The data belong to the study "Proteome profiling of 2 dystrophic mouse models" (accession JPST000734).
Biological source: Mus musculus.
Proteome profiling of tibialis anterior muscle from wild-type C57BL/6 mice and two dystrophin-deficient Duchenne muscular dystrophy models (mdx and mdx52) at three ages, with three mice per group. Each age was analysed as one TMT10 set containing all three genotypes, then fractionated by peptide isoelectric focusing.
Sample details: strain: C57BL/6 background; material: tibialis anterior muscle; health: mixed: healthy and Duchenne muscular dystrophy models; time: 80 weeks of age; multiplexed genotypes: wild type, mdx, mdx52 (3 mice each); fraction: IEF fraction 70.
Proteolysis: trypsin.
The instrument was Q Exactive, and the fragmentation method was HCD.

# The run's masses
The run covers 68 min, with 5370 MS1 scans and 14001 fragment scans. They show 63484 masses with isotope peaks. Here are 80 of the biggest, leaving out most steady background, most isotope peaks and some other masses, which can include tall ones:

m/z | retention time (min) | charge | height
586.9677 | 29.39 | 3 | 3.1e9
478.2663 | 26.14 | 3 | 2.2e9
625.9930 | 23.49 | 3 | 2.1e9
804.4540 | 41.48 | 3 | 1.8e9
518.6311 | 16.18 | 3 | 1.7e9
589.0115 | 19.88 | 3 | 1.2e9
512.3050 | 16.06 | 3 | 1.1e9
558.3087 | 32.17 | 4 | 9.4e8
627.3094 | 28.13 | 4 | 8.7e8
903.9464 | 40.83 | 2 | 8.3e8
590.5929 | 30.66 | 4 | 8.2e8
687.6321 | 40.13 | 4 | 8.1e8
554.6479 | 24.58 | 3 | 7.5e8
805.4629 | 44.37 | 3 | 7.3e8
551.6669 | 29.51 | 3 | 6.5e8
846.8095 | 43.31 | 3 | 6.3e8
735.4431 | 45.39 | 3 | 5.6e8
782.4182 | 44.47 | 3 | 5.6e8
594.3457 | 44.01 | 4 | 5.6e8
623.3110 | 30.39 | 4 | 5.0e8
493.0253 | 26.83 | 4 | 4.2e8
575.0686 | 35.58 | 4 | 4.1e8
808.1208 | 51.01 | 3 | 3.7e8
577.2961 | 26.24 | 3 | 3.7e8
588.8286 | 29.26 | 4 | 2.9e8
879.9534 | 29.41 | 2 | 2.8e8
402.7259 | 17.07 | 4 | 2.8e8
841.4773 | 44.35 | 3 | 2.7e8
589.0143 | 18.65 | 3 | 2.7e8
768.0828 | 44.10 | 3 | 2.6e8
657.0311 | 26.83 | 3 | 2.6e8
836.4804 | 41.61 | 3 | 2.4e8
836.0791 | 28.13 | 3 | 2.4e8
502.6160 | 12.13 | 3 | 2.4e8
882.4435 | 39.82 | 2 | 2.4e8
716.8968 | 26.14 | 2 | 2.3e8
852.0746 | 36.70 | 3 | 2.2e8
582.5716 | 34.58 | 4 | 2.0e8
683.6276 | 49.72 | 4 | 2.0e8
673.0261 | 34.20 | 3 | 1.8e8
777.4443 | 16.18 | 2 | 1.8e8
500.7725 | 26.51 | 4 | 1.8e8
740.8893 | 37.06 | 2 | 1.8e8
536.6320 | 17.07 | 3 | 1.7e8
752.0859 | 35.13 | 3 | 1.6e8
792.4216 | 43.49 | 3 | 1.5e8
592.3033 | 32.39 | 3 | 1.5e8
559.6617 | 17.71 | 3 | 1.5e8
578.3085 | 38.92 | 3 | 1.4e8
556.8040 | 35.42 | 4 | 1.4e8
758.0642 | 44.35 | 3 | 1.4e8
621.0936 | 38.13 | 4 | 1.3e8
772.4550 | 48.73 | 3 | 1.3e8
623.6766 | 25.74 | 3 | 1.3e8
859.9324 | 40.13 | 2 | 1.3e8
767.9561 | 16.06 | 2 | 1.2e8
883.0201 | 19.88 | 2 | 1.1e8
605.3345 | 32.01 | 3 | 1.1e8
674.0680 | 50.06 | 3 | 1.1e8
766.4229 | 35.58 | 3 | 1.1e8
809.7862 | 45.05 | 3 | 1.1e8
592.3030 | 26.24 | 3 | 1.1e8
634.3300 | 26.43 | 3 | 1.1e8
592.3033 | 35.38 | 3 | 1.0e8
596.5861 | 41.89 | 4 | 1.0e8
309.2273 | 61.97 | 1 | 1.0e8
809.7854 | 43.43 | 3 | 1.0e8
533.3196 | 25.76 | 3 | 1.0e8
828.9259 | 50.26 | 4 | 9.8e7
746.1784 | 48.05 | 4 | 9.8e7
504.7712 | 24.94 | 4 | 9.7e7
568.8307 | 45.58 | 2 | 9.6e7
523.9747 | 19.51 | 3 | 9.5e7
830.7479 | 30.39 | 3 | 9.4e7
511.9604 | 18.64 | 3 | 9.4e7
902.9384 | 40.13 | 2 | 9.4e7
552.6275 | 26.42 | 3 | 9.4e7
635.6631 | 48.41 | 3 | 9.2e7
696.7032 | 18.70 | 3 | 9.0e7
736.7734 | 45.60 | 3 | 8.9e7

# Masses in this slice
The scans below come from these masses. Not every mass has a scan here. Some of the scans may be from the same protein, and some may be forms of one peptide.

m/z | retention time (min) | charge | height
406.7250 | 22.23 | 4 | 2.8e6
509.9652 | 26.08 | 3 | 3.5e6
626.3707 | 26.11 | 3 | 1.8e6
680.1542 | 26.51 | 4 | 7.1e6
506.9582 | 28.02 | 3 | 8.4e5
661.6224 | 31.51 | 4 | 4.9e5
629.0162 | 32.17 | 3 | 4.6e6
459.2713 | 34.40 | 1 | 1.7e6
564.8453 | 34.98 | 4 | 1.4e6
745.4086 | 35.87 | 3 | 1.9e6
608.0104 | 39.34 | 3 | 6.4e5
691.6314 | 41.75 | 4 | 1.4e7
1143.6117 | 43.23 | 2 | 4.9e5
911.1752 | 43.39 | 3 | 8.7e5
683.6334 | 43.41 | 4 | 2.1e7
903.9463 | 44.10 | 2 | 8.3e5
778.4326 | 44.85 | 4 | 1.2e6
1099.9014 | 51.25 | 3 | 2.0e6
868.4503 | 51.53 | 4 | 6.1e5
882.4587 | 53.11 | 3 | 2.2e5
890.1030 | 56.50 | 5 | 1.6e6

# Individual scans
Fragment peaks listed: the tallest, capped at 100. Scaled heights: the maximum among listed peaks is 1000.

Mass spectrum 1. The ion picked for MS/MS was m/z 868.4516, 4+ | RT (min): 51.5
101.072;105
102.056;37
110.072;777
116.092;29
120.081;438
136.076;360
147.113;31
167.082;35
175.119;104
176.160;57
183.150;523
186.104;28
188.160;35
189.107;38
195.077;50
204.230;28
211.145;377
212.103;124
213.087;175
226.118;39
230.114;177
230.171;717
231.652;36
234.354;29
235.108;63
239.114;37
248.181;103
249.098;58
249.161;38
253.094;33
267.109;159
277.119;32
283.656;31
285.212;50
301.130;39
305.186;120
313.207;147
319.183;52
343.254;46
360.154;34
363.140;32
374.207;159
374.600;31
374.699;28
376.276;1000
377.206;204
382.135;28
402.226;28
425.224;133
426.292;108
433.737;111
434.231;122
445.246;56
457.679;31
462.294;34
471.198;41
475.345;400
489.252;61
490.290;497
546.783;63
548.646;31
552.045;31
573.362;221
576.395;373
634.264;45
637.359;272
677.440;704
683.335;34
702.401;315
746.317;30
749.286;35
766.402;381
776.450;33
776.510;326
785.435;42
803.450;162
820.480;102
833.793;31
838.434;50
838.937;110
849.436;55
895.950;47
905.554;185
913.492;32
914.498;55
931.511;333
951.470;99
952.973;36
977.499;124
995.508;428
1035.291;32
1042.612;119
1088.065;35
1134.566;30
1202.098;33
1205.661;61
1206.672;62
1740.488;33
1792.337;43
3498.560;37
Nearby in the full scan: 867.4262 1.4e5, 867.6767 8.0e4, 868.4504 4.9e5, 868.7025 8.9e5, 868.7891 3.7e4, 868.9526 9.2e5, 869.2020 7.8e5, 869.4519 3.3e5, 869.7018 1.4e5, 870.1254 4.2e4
Assigned peaks: {"y1 +K[+229.1629]": 376.276, "y2 +V": 475.345, "y3 +T": 576.395, "y4 +T": 677.440, "y5 +V": 776.510, "y6 +E": 905.554, "y7 +H": 1042.612, "y12^2": 838.434, "y13^2 +D": 895.950, "b1 +[+229.1629]-M[+15.9949]": 377.206, "b2 +L": 490.290, "b3 +F": 637.359, "b4 +E": 766.402, "b6 +TQ": 995.508, "y14-NH3^2": 951.470, "b2-CH4SO": 426.292, "b3-CH4SO": 573.362, "b4-CH4SO": 702.401, "b5-CH4SO": 803.450, "b5-H2O": 849.436, "b6-CH4SO": 931.511, "b6-H2O": 977.499, "a2": 462.294, "PL-CO internal": 183.150, "PL internal": 211.145, "TQ-H2O internal": 212.103, "QP internal": 226.118, "TQ internal": 230.114, "YA internal": 235.108, "HE-CO internal": 239.114, "HE-H2O internal": 249.098, "DH internal": 253.094, "HE internal": 267.109, "FE internal": 277.119, "YH internal": 301.130, "PLY internal": 374.207, "DHE internal": 382.135, "PLYA internal": 445.246, "HEGF internal": 471.198, "imm(Q)": 101.072, "imm(E)": 102.056, "imm(H)": 110.072, "imm(F)": 120.081, "imm(Y)": 136.076, "tag ion": 230.171}
Interpretation: [+229.1629]-M[+15.9949]LFETQPLYAIQDHEGFYHEVTTVK[+229.1629]
Estimated confidence: 99%
From: Xin actin-binding repeat-containing protein 2 (Xirp2, Q4U4S6)

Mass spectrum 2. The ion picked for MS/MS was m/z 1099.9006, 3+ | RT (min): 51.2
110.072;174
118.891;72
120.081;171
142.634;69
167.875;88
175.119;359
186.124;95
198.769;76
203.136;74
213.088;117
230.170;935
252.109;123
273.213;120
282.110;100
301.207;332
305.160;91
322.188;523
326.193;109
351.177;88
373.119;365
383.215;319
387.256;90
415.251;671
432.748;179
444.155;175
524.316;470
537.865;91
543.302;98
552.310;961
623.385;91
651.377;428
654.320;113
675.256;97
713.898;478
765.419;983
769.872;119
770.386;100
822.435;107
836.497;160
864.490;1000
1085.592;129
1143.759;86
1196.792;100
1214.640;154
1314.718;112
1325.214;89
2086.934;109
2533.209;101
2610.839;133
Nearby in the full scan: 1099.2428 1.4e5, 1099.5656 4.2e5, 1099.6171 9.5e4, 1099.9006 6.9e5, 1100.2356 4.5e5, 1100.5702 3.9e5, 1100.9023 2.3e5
Assigned peaks: {"y1 +R": 175.119, "y2 +F": 322.188, "y7": 1085.592, "y7^2": 543.302, "y8 +E": 1214.640, "y10^2 +LV": 713.898, "b1 +[+229.1629]-A": 301.207, "b2 +N": 415.251, "b3 +H": 552.310, "b4 +V": 651.377, "b4^2": 326.193, "b5 +N": 765.419, "b5^2": 383.215, "b6 +V": 864.490, "b6^2": 432.748, "b10^2": 654.320, "y2-NH3": 305.160, "b12-NH3^2": 769.872, "a1": 273.213, "a2": 387.256, "a3": 524.316, "a4": 623.385, "a6": 836.497, "PD internal": 213.088, "NH internal": 252.109, "NHV internal": 351.177, "PDC[+57.0215] internal": 373.119, "PDC[+57.0215]A internal": 444.155, "imm(H)": 110.072, "imm(F)": 120.081, "tag ion": 230.170}
Interpretation: [+229.1629]-ANHVNVPDC[+57.0215]AFTVTDLVEGGK[+229.1629]YEFR as its M+1 isotope
Estimated confidence: 99%
From: Titin (Ttn, A2ASS6)

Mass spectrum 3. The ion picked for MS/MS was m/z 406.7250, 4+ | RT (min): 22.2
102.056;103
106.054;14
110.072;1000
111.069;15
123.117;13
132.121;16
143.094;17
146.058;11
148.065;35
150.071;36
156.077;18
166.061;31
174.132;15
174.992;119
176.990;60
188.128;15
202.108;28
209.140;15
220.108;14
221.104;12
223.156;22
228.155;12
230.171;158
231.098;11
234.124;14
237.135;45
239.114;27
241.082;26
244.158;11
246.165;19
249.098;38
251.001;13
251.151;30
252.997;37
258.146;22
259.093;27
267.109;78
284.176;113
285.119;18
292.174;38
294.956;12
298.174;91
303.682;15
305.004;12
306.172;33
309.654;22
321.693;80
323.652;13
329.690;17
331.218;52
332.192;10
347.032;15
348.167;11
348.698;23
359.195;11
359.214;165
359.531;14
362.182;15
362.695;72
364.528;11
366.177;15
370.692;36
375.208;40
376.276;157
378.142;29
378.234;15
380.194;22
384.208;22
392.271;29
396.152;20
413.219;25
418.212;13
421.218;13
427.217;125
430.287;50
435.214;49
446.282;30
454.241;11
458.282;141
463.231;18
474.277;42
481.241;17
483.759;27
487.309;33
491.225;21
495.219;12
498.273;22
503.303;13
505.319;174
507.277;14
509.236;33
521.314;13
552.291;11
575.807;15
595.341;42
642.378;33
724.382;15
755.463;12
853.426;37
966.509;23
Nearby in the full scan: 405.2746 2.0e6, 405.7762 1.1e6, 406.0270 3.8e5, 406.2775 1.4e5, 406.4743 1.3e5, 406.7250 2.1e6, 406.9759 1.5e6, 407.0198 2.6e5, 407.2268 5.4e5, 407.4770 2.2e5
Assigned peaks: no ion series assigned
Interpretation: unassigned

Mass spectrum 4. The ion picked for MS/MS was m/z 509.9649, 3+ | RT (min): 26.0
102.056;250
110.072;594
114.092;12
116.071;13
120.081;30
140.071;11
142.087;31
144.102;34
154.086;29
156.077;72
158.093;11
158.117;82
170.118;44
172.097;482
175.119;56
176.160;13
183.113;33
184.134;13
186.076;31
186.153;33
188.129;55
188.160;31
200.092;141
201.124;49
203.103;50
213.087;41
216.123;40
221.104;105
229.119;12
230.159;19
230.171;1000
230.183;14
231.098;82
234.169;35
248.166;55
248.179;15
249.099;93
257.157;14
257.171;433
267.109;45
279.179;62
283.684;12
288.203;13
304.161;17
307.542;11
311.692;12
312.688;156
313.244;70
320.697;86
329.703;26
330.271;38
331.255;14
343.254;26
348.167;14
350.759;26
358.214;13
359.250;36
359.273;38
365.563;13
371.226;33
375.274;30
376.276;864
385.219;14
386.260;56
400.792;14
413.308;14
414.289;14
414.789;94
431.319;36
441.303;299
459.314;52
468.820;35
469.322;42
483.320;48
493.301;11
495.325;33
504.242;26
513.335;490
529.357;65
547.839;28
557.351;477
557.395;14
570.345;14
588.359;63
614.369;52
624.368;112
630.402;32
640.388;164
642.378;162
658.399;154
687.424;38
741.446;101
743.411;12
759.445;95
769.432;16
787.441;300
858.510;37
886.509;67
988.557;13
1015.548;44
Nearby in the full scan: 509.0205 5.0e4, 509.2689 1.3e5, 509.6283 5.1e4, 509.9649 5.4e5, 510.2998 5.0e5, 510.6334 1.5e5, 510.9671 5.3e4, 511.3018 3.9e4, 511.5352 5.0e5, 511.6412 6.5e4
Assigned peaks: {"y1 +K[+229.1629]": 376.276, "y2 +H": 513.335, "y2^2": 257.171, "y3 +E": 642.378, "y4 +V": 741.446, "y4^2": 371.226, "b2 +[+229.1629]-VK[+100.0160]": 557.351, "b2^2": 279.179, "b3 +T": 658.399, "b3^2": 329.703, "b4 +E": 787.441, "b5 +V": 886.509, "b6 +E": 1015.548, "y1-NH3": 359.250, "y2-H2O": 495.325, "y3-H2O": 624.368, "y3-H2O^2": 312.688, "b3-H2O": 640.388, "b3-H2O^2": 320.697, "b4-H2O": 769.432, "b4-H2O^2": 385.219, "a2": 529.357, "a3": 630.402, "a4": 759.445, "a5": 858.510, "EV-CO internal": 201.124, "TE-CO internal": 203.103, "TE-H2O internal": 213.087, "EV internal": 229.119, "TE internal": 231.098, "EH-H2O internal": 249.099, "EH internal": 267.109, "imm(E)": 102.056, "imm(H)": 110.072, "tag ion": 230.171}
Interpretation: [+229.1629]-VK[+100.0160]TEVEHK[+229.1629]
Estimated confidence: 90%
From: Titin (Ttn, A2ASS6)

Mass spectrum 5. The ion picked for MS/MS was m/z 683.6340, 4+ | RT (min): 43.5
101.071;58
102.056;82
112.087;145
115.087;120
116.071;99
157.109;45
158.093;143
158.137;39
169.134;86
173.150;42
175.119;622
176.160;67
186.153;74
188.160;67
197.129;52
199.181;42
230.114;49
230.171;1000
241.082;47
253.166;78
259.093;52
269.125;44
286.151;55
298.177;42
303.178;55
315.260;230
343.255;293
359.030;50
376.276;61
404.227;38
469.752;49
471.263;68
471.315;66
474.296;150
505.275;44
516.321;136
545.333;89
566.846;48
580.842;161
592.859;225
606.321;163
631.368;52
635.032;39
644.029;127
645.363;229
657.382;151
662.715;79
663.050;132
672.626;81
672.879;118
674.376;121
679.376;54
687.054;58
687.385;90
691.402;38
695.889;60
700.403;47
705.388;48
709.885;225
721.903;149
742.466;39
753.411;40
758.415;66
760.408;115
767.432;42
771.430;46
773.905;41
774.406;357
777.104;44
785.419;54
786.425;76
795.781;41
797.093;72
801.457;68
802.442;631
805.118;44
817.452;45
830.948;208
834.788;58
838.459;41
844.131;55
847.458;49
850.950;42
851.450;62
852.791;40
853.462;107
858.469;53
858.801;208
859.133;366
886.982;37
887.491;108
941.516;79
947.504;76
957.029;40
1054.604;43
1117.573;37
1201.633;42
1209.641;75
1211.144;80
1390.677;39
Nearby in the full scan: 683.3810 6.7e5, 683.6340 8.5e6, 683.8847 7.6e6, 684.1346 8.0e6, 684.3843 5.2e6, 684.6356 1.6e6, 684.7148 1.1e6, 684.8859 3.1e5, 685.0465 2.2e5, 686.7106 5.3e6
Assigned peaks: {"y1 +R": 175.119, "y2 +Q": 303.178, "y3 +T": 404.227, "y4 +T": 505.275, "y5 +T": 606.321, "y6 +V": 705.388, "y7 +P": 802.442, "y10^2 +LLR": 592.859, "y11^2 +E": 657.382, "y12^2 +E": 721.903, "y13^2 +E": 786.425, "y14^2 +E": 850.950, "y17^3 +AEK[+229.1629]": 753.411, "y18^3 +M": 797.093, "b1 +[+229.1629]-I": 343.255, "b2 +M": 474.296, "b3 +A": 545.333, "b4 +E": 674.376, "b5^2 +K[+229.1629]": 516.321, "b6^2 +E": 580.842, "b7^2 +E": 645.363, "b8^2 +E": 709.885, "b9^2 +E": 774.406, "b10^2 +L": 830.948, "b11^2 +L": 887.491, "b12^3 +R": 644.029, "y1-H2O": 157.109, "y1-NH3": 158.093, "y2-NH3": 286.151, "y6-H2O": 687.385, "y7-NH3": 785.419, "y8-NH3": 941.516, "y8-NH3^2": 471.263, "y9-NH3": 1054.604, "b12-NH3^2": 957.029, "a1": 315.260, "p-NH3^4": 679.376, "PV-CO internal": 169.134, "PV internal": 197.129, "TQ internal": 230.114, "EE-H2O internal": 241.082, "EE internal": 259.093, "PVT internal": 298.177, "imm(Q)": 101.071, "imm(E)": 102.056, "imm(R-NH3)": 112.087, "tag ion": 230.171, "y14^2 M+1": 851.450}
Interpretation: [+229.1629]-IMAEK[+229.1629]EEEELLRPVTTTQR
Estimated confidence: 99%
From: Titin (Ttn, A2ASS6)

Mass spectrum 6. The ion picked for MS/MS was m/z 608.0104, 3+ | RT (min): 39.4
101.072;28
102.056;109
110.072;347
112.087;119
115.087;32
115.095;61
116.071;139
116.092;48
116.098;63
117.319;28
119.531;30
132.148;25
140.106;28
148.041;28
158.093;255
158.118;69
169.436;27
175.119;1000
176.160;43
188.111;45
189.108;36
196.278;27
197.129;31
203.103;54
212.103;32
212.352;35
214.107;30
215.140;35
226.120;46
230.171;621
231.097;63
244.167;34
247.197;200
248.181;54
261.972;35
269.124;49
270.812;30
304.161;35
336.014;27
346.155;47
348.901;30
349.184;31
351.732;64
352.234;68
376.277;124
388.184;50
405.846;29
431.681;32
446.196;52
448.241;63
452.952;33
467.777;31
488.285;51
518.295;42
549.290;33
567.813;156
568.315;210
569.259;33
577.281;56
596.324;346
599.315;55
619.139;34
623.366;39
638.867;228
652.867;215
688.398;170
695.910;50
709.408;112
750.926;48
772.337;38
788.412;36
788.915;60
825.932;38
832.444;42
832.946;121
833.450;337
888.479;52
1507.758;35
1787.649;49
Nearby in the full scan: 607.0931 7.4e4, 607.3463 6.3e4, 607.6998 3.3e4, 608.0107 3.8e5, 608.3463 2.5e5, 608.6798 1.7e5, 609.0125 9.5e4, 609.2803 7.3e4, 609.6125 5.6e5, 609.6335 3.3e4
Assigned peaks: {"y1 +R": 175.119, "y2 +E": 304.161, "y4 +LT": 518.295, "y6 +GI": 688.398, "y8 +AE": 888.479, "y9^2 +K[+229.1629]": 623.366, "b1 +[+229.1629]-W[+31.9898]": 448.241, "b2 +E": 577.281, "b3^2 +K[+229.1629]": 467.777, "b5^2 +AE": 567.813, "b6^2 +G": 596.324, "b7^2 +I": 652.867, "b8^2 +L": 709.408, "y1-NH3": 158.093, "y3-NH3": 388.184, "b9-H2O^2": 750.926, "a2": 549.290, "imm(E)": 102.056, "imm(R-NH3)": 112.087, "tag ion": 230.171, "b5^2 M+1": 568.315}
Interpretation: [+229.1629]-W[+31.9898]EK[+229.1629]AEGILTER
Estimated confidence: 90%
From: Titin (Ttn, A2ASS6)

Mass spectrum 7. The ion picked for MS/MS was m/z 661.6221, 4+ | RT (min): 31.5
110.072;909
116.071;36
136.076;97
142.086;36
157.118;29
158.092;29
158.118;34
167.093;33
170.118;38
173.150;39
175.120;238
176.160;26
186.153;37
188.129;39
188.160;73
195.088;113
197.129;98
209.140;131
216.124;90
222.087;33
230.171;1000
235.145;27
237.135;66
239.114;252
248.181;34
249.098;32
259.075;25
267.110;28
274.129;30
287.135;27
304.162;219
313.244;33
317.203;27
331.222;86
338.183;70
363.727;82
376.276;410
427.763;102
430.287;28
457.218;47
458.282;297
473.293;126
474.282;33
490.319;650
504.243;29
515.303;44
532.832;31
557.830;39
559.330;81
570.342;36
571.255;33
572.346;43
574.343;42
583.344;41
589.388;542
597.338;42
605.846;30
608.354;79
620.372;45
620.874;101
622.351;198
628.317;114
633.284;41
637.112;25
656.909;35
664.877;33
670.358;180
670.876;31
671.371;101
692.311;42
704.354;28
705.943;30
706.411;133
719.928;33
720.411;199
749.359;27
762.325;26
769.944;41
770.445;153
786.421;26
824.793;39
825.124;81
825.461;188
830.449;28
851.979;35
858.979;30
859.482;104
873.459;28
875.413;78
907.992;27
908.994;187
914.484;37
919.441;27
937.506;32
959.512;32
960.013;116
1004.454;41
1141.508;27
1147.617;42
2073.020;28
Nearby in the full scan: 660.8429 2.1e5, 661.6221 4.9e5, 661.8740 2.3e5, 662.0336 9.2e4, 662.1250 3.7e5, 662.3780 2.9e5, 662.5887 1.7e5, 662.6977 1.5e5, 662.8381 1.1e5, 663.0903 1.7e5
Assigned peaks: {"y1 +K[+229.1629]": 376.276, "y2 +N": 490.319, "y3 +V": 589.388, "y4^2 +H": 363.727, "b1 +[+229.1629]-K[+100.0160]": 458.282, "b3 +PD": 670.358, "b5^2 +SK[+229.1629]": 557.830, "b6^2 +E": 622.351, "b7^2 +P": 670.876, "b8^2 +V": 720.411, "b9^2 +V": 769.944, "b11^2 +YD": 908.994, "b12^2 +T": 959.512, "y2-NH3": 473.293, "a1": 430.287, "PV internal": 197.129, "HV-CO internal": 209.140, "HV internal": 237.135, "TH internal": 239.114, "THV internal": 338.183, "SK[+229.1629]E internal": 574.343, "PDSK[+229.1629]E internal": 786.421, "imm(H)": 110.072, "imm(Y)": 136.076, "tag ion": 230.171}
Interpretation: [+229.1629]-K[+100.0160]PDSK[+229.1629]EPVVYDTHVNK[+229.1629]
Estimated confidence: 90%
From: Titin (Ttn, A2ASS6)

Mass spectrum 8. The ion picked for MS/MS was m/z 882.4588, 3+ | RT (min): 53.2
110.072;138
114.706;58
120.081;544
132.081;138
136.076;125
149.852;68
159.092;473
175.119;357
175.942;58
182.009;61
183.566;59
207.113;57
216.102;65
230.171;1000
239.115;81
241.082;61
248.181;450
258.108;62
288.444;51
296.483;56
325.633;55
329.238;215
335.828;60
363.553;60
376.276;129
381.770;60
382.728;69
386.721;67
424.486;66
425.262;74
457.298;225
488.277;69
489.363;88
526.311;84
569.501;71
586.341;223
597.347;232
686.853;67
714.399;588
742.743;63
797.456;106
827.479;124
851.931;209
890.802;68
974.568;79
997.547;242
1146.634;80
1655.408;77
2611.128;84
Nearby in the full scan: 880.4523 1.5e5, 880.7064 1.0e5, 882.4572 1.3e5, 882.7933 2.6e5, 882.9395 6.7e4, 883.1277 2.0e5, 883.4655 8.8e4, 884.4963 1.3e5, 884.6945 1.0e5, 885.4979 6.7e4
Assigned peaks: {"y1 +R": 175.119, "y3 +HI": 425.262, "y4 +T": 526.311, "y5 +A": 597.347, "y7 +SL": 797.456, "b1 +[+229.1629]-V": 329.238, "b2 +Q": 457.298, "b3 +E": 586.341, "b4 +Q": 714.399, "b5 +L": 827.479, "b7-H2O": 997.547, "TH internal": 239.115, "QE internal": 258.108, "imm(H)": 110.072, "imm(F)": 120.081, "imm(W)": 159.092, "tag ion": 230.171}
Interpretation: [+229.1629]-VQEQLTSFWEENQSLATHIR
Estimated confidence: 99%
From: Laminin subunit alpha-5 (Lama5, Q61001)

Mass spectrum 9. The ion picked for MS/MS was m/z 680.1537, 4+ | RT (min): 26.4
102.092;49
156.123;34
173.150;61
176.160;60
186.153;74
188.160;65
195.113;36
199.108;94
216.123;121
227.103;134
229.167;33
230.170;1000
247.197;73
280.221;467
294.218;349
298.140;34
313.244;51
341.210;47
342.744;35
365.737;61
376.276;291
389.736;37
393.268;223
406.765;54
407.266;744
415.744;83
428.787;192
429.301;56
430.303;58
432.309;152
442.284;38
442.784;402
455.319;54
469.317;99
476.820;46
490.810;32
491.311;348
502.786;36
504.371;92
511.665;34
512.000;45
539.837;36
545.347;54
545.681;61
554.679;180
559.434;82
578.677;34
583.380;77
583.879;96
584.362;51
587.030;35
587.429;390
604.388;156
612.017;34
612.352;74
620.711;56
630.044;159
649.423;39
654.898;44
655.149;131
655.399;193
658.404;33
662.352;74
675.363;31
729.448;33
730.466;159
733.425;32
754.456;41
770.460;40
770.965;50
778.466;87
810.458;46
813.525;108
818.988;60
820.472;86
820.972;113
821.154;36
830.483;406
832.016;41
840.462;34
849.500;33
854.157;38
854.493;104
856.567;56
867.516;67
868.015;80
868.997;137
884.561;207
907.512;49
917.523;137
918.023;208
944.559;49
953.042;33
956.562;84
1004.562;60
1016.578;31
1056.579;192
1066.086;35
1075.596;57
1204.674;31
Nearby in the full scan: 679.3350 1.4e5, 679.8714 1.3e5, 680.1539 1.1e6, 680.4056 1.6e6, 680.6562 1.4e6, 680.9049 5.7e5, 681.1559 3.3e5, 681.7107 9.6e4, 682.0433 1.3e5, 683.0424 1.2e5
Assigned peaks: {"y1 +K[+229.1629]": 376.276, "y2 +K[+100.0160]": 604.388, "y3 +E": 733.425, "y4 +P": 830.483, "y4^2": 415.744, "y6 +PE": 1056.579, "y9^2 +PK[+229.1629]E": 820.472, "y10^2 +P": 868.997, "y11^2 +P": 917.523, "y11^3": 612.017, "y12^2 +A": 953.042, "y14^2 +PE": 1066.086, "b1 +[+229.1629]-K[+229.1629]": 587.429, "b1^2": 294.218, "b2^2 +P": 342.744, "b3 +E": 813.525, "b3^2": 407.266, "b4 +A": 884.561, "b4^2": 442.784, "b5^2 +P": 491.311, "b6^2 +P": 539.837, "b8^3 +PK[+229.1629]": 511.665, "b9^3 +E": 554.679, "b10^3 +P": 587.030, "b11^2 +E": 944.559, "b11^3": 630.044, "a1": 559.434, "a4": 856.567, "PP internal": 195.113, "PE-CO internal": 199.108, "PE internal": 227.103, "PEA internal": 298.140, "PK[+229.1629] internal": 455.319, "PK[+229.1629]E internal": 584.362, "PPPK[+229.1629] internal": 649.423, "PPPK[+229.1629]E internal": 778.466, "PK[+229.1629]EPE internal": 810.458, "PPK[+229.1629]EPE internal": 907.512, "tag ion": 230.170, "b8^3 M+1": 512.000, "y11^3 M+1": 612.352, "y9^2 M+1": 820.972, "y11^2 M+1": 918.023}
Interpretation: [+229.1629]-K[+229.1629]PEAPPPK[+229.1629]EPEPEK[+100.0160]K[+229.1629]
Estimated confidence: 90%
From: a variant or close relative of Titin (Ttn, A2ASS6)

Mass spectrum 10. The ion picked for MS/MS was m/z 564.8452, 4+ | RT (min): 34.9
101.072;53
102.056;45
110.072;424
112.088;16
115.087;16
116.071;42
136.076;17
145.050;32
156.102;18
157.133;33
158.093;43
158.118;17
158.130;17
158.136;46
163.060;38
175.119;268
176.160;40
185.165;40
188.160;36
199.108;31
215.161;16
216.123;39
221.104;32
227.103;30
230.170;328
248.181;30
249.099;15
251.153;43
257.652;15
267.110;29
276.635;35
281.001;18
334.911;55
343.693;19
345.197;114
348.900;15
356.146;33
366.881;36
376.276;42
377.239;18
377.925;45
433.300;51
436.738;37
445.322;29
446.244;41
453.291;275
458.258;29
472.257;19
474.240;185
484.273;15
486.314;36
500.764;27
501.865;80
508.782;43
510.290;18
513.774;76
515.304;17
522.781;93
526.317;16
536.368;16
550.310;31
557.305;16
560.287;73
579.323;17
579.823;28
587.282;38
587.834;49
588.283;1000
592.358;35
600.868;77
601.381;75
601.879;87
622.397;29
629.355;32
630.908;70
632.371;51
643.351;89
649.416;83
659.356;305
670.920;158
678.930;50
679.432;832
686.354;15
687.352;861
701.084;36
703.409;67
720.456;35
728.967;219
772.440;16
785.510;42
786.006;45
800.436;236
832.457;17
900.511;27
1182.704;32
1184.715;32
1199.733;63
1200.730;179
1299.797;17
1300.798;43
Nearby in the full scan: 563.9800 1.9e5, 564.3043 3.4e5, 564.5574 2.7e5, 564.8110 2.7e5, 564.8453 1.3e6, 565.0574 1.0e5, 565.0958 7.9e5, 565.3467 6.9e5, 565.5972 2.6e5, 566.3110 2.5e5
Assigned peaks: {"y1 +R": 175.119, "y3^2 +K[+229.1629]K[+229.1629]": 445.322, "y4^2 +I": 501.865, "y4^3": 334.911, "y5^3 +E": 377.925, "y6^2 +E": 630.908, "y7^2 +P": 679.432, "y7^3": 453.291, "y8^2 +V": 728.967, "y8^3": 486.314, "y9^2 +I": 785.510, "b1 +[+229.1629]-D": 345.197, "b2 +E": 474.240, "b3 +N": 588.283, "b4 +V": 687.352, "b5 +I": 800.436, "y1-NH3": 158.093, "y6-NH3^2": 622.397, "y7-NH3^2": 670.920, "y8-NH3^2": 720.456, "a2": 446.244, "a3": 560.287, "a4": 659.356, "a5": 772.440, "PE-CO internal": 199.108, "PE internal": 227.103, "PEE internal": 356.146, "imm(E)": 102.056, "imm(R-NH3)": 112.088, "tag ion": 230.170, "y9^2 M+1": 786.006}
Interpretation: [+229.1629]-DENVIVPEEIK[+229.1629]K[+229.1629]R
Estimated confidence: 99%
From: Titin (Ttn, A2ASS6)

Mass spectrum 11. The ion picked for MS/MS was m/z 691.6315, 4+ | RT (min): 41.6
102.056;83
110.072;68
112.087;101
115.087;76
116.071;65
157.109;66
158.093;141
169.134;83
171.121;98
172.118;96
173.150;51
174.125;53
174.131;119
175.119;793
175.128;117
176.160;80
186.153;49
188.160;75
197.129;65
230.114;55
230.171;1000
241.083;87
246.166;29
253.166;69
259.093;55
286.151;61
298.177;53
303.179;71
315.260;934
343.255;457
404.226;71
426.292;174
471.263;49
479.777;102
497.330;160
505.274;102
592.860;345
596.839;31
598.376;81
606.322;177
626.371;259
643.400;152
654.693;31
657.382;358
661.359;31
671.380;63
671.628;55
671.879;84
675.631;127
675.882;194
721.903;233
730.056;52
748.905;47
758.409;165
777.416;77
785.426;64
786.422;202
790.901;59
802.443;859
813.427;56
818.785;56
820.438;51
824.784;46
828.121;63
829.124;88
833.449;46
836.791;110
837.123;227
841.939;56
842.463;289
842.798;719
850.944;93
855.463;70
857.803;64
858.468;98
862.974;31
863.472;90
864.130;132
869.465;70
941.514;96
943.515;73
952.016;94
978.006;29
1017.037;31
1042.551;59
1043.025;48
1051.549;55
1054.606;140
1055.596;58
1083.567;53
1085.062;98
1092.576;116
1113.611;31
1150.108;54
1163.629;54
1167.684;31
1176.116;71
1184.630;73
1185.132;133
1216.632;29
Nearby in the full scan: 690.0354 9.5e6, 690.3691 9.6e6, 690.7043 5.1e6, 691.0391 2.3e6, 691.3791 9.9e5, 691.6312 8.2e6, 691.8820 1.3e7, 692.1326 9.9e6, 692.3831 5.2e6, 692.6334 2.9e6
Against scan 5, this peptide measures about 31.99 Da heavier. Shared peaks include that scan's y4, y5, y7, y10^2, y11^2, y12^2, y13^2 and y14^2. Moved by the same mass, divided by the ion's charge: scan 5's b6^2 to 596.839, b7^2 to 661.359, b12^3 to 654.693.
Assigned peaks: {"y1 +R": 175.119, "y2 +Q": 303.179, "y3 +T": 404.226, "y4 +T": 505.274, "y5 +T": 606.322, "y7 +PV": 802.443, "y8^2 +R": 479.777, "y10^2 +LL": 592.860, "y11^2 +E": 657.382, "y12^2 +E": 721.903, "y13^2 +E": 786.422, "y14^2 +E": 850.944, "b1 +[+229.1629]-I": 343.255, "b6^2": 596.839, "b7^2 +E": 661.359, "b12^3": 654.693, "y1-H2O": 157.109, "y1-NH3": 158.093, "y2-NH3": 286.151, "y8-NH3": 941.514, "y8-NH3^2": 471.263, "y9-NH3": 1054.606, "y10-NH3": 1167.684, "y13-H2O^2": 777.416, "y14-H2O^2": 841.939, "a1": 315.260, "PV-CO internal": 169.134, "PV internal": 197.129, "TQ internal": 230.114, "EE-H2O internal": 241.083, "EE internal": 259.093, "PVT internal": 298.177, "imm(E)": 102.056, "imm(R-NH3)": 112.087, "tag ion": 230.171}
Interpretation: [+229.1629]-IM[+31.9898]AEK[+229.1629]EEEELLRPVTTTQR
Estimated confidence: 85%
From: Titin (Ttn, A2ASS6)

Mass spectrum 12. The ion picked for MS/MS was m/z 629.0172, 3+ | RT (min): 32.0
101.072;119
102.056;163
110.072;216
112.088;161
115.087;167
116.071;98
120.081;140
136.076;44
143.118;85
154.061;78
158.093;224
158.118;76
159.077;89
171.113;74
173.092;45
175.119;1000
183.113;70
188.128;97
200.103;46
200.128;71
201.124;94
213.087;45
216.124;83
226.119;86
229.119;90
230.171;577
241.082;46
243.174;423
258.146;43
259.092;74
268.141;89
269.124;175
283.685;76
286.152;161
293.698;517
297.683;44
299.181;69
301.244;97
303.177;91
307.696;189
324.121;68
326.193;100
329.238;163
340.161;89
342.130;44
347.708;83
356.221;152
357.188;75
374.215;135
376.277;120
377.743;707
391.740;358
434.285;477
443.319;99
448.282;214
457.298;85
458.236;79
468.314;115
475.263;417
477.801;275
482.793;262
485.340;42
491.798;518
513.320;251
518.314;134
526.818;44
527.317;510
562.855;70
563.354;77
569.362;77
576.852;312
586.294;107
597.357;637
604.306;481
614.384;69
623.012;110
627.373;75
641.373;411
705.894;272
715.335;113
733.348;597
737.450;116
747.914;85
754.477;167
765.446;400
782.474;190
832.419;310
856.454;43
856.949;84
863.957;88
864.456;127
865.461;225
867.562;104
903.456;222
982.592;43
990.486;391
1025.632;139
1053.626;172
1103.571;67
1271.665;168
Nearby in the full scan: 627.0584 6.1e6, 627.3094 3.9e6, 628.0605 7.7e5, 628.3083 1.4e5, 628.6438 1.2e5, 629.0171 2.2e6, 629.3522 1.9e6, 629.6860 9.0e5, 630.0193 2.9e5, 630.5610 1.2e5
Assigned peaks: {"y1 +R": 175.119, "y2 +Q": 303.177, "y3 +A": 374.215, "y4 +T": 475.263, "y5 +Q[+0.9840]": 604.306, "y6 +E": 733.348, "y7 +V": 832.419, "y8 +A": 903.456, "y9 +S": 990.486, "y10 +I": 1103.571, "y12 +PA": 1271.665, "b1 +[+229.1629]-V": 329.238, "b2 +R": 485.340, "b2^2": 243.174, "b3 +E": 614.384, "b3^2": 307.696, "b4^2 +P": 356.221, "b5 +A": 782.474, "b5^2": 391.740, "b6^2 +I": 448.282, "b7 +S": 982.592, "b7^2": 491.798, "b8 +A": 1053.626, "b8^2": 527.317, "b9^2 +V": 576.852, "b10^2 +E": 641.373, "b11^2 +Q[+0.9840]": 705.894, "y1-NH3": 158.093, "y2-NH3": 286.152, "y3-NH3": 357.188, "y4-NH3": 458.236, "y5-H2O": 586.294, "y6-H2O": 715.335, "b2-NH3": 468.314, "b3-NH3": 597.357, "b3-NH3^2": 299.181, "b4-NH3^2": 347.708, "b5-NH3": 765.446, "b7-H2O^2": 482.793, "b8-H2O^2": 518.314, "a1": 301.244, "a5": 754.477, "a8": 1025.632, "p-H2O^3": 623.012, "AV-CO internal": 143.118, "SA internal": 159.077, "AV internal": 171.113, "TA internal": 173.092, "IS-H2O internal": 183.113, "AQ internal": 200.103, "IS internal": 201.124, "VE internal": 229.119, "EQ[+0.9840]-H2O internal": 241.082, "SAV internal": 258.146, "EQ[+0.9840] internal": 259.092, "imm(Q)": 101.072, "imm(E)": 102.056, "imm(R-NH3)": 112.088, "tag ion": 230.171}
Interpretation: [+229.1629]-VREPAISAVEQ[+0.9840]TAQR
Estimated confidence: 99%
From: Titin (Ttn, A2ASS6)

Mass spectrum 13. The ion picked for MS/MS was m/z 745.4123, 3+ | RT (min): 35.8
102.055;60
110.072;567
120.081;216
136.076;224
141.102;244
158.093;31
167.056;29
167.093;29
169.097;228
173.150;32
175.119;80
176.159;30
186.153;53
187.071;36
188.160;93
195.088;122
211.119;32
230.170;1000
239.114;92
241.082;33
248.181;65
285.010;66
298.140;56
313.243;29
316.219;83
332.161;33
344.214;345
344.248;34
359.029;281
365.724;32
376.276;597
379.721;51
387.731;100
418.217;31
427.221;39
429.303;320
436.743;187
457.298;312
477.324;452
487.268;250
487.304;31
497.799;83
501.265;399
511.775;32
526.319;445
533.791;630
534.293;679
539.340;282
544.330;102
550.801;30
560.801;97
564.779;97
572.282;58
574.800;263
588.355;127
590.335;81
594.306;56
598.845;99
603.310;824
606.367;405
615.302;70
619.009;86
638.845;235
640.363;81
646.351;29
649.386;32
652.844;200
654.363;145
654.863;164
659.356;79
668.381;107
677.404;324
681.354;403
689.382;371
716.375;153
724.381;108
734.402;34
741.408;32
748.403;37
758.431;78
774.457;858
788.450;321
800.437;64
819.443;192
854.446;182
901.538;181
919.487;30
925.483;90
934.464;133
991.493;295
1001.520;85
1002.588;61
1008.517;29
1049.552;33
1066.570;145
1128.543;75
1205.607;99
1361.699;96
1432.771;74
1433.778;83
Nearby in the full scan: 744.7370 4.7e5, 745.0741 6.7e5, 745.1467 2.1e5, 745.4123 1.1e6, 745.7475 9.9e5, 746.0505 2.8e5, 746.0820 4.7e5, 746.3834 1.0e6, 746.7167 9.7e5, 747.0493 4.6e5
Assigned peaks: {"y1 +K[+229.1629]": 376.276, "y2 +T": 477.324, "y3 +E": 606.367, "y4 +A": 677.404, "y5 +P": 774.457, "y5^2": 387.731, "b5": 758.431, "b5^2": 379.721, "b6^2 +N": 436.743, "b7 +E": 1001.520, "b7^2": 501.265, "b8^2 +F": 574.800, "b9 +G": 1205.607, "b9^2": 603.310, "b10^2 +V": 652.844, "b11 +G": 1361.699, "b11^2": 681.354, "y3-H2O": 588.355, "b5-NH3": 741.408, "b9-H2O^2": 594.306, "PAE internal": 298.140, "imm(E)": 102.055, "imm(F)": 120.081, "tag ion": 230.170}
Interpretation: [+229.1629]-RVSGENEFGVGVPAETK[+229.1629]
Estimated confidence: 99%
From: Titin (Ttn, A2ASS6)

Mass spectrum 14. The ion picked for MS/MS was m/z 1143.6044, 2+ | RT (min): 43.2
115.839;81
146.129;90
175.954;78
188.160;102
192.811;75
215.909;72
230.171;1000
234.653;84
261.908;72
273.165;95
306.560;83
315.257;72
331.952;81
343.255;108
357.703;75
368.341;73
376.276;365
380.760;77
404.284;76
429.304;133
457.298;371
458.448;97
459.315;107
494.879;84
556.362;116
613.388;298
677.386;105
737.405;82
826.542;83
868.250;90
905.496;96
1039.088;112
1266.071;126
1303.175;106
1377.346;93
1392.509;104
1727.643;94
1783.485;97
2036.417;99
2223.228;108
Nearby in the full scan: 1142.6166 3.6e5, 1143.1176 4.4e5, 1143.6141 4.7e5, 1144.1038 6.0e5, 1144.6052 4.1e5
Assigned peaks: no ion series assigned
Interpretation: not identified

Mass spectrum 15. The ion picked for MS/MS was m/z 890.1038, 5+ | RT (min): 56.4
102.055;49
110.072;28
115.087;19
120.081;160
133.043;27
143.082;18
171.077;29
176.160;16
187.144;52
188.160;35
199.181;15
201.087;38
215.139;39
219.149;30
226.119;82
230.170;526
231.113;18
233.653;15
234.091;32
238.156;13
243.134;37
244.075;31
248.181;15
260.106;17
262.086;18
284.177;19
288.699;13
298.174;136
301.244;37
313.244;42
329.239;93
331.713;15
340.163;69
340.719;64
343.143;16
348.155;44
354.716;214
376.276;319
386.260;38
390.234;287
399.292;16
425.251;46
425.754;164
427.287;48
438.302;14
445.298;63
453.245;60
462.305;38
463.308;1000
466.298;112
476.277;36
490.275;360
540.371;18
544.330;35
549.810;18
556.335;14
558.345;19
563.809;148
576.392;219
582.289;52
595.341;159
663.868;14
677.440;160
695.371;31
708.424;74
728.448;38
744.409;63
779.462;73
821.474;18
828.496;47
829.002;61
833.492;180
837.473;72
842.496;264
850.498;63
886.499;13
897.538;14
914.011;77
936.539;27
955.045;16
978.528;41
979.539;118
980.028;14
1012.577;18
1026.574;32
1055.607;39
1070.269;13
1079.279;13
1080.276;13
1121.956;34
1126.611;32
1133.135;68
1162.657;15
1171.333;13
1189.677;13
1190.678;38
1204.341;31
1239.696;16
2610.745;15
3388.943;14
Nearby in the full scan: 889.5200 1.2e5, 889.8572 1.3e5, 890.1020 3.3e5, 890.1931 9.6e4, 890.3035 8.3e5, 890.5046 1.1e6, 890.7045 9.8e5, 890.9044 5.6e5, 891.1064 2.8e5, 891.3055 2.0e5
Assigned peaks: {"y1 +K[+229.1629]": 376.276, "y2 +S": 463.308, "y3 +I": 576.392, "y3^2": 288.699, "y4 +T": 677.440, "y5 +C[+57.0215]": 837.473, "y6 +V": 936.539, "y12^2": 914.011, "y13^2 +E": 978.528, "b1 +[+229.1629]-V": 329.239, "b2 +H": 466.298, "b2^2": 233.653, "b3 +E": 595.341, "b3^2": 298.174, "b4 +L": 708.424, "b4^2": 354.716, "b5 +A": 779.462, "b5^2": 390.234, "b6 +A": 850.498, "b6^2": 425.754, "b7 +E": 979.539, "b7^2": 490.275, "b8 +F": 1126.611, "b8^2": 563.809, "b9 +I": 1239.696, "b10^2 +S": 663.868, "b11^2 +K[+229.1629]": 842.496, "b13^2 +PQ": 955.045, "b16^2 +NLE": 1133.135, "b17^2 +I": 1189.677, "b24^3": 1121.956, "y2-H2O": 445.298, "b11-H2O^2": 833.492, "a1": 301.244, "a2": 438.302, "p-H2O^5": 886.499, "AA-CO internal": 115.087, "AA internal": 143.082, "TI-CO internal": 187.144, "AE internal": 201.087, "TI internal": 215.139, "PQ internal": 226.119, "C[+57.0215]T-CO internal": 234.091, "EL internal": 243.134, "C[+57.0215]T-H2O internal": 244.075, "VC[+57.0215] internal": 260.106, "C[+57.0215]T internal": 262.086, "PQN internal": 340.163, "AEF internal": 348.155, "PQNL internal": 453.245, "GEK[+229.1629] internal": 544.330, "EK[+229.1629]A internal": 558.345, "PQNLE internal": 582.289, "PQNLEI internal": 695.371, "imm(E)": 102.055, "imm(H)": 110.072, "imm(F)": 120.081, "imm(C(cam))": 133.043, "tag ion": 230.170}
Interpretation: [+229.1629]-VHELAAEFISK[+229.1629]PQNLEILEGEK[+229.1629]AEFVC[+57.0215]TISK[+229.1629]
Estimated confidence: 99%
From: Titin (Ttn, A2ASS6)

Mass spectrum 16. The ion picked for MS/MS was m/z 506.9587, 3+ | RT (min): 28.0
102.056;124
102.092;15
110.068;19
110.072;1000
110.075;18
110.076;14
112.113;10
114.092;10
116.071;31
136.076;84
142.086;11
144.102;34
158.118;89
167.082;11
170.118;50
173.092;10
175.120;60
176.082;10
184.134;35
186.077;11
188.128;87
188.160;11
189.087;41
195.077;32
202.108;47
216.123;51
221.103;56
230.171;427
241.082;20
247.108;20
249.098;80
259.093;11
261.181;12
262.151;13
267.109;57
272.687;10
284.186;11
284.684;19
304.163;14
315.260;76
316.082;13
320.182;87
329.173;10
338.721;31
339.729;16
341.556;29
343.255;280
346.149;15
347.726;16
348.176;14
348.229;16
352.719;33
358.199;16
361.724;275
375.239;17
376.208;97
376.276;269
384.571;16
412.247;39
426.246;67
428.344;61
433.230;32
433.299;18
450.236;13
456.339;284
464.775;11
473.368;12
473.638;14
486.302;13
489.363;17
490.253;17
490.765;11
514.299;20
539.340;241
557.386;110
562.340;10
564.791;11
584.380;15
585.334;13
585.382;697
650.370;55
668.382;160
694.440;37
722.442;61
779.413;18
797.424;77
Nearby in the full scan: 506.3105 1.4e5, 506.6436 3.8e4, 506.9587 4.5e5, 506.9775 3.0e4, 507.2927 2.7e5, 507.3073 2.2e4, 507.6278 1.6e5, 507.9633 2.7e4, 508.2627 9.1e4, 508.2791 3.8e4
Assigned peaks: {"y1 +K[+229.1629]": 376.276, "y2 +Y": 539.340, "y3 +E": 668.382, "y4 +Q[+0.9840]": 797.424, "b1 +[+229.1629]-L": 343.255, "b2 +I": 456.339, "b3 +E": 585.382, "b4 +H": 722.442, "b4^2": 361.724, "b5^2 +Q[+0.9840]": 426.246, "b6^2 +E": 490.765, "y3-H2O": 650.370, "y4-H2O": 779.413, "b4-H2O^2": 352.719, "a1": 315.260, "a2": 428.344, "a3": 557.386, "Q[+0.9840]E-H2O internal": 241.082, "EH-H2O internal": 249.098, "Q[+0.9840]E internal": 259.093, "EH internal": 267.109, "imm(E)": 102.056, "imm(H)": 110.072, "imm(Y)": 136.076, "tag ion": 230.171}
Interpretation: [+229.1629]-LIEHQ[+0.9840]EYK[+229.1629]
Estimated confidence: 99%
From: Titin (Ttn, A2ASS6)

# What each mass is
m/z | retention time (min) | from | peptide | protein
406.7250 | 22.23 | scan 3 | not assigned | -
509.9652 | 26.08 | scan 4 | [+229.1629]-VK[+100.0160]TEVEHK[+229.1629] | Ttn
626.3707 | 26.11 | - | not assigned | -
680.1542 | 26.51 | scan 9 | [+229.1629]-K[+229.1629]PEAPPPK[+229.1629]EPEPEK[+100.0160]K[+229.1629] | a variant or close relative of Ttn
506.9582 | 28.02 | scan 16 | [+229.1629]-LIEHQ[+0.9840]EYK[+229.1629] | Ttn
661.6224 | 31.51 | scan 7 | [+229.1629]-K[+100.0160]PDSK[+229.1629]EPVVYDTHVNK[+229.1629] | Ttn
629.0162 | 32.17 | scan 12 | [+229.1629]-VREPAISAVEQ[+0.9840]TAQR | Ttn
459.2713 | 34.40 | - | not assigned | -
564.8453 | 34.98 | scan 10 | [+229.1629]-DENVIVPEEIK[+229.1629]K[+229.1629]R | Ttn
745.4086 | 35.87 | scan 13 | [+229.1629]-RVSGENEFGVGVPAETK[+229.1629] | Ttn
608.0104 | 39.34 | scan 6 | [+229.1629]-W[+31.9898]EK[+229.1629]AEGILTER | Ttn
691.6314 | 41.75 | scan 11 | [+229.1629]-IM[+31.9898]AEK[+229.1629]EEEELLRPVTTTQR | Ttn
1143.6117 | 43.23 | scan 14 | not assigned | -
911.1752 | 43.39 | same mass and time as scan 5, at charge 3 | [+229.1629]-IMAEK[+229.1629]EEEELLRPVTTTQR | Ttn
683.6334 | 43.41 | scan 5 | [+229.1629]-IMAEK[+229.1629]EEEELLRPVTTTQR | Ttn
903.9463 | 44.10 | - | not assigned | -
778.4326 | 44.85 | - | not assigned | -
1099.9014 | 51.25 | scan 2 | [+229.1629]-ANHVNVPDC[+57.0215]AFTVTDLVEGGK[+229.1629]YEFR as its M+1 isotope | Ttn
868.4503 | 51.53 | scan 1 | [+229.1629]-M[+15.9949]LFETQPLYAIQDHEGFYHEVTTVK[+229.1629] | Xirp2
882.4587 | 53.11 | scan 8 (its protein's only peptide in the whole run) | [+229.1629]-VQEQLTSFWEENQSLATHIR | Lama5 (rests on one peptide)
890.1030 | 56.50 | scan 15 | [+229.1629]-VHELAAEFISK[+229.1629]PQNLEILEGEK[+229.1629]AEFVC[+57.0215]TISK[+229.1629] | Ttn

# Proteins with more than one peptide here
- Scans 2, 4, 5, 6, 7, 9, 10, 11, 12, 13, 15 and 16: 11 peptides of Titin (Ttn, A2ASS6) or of its close relatives.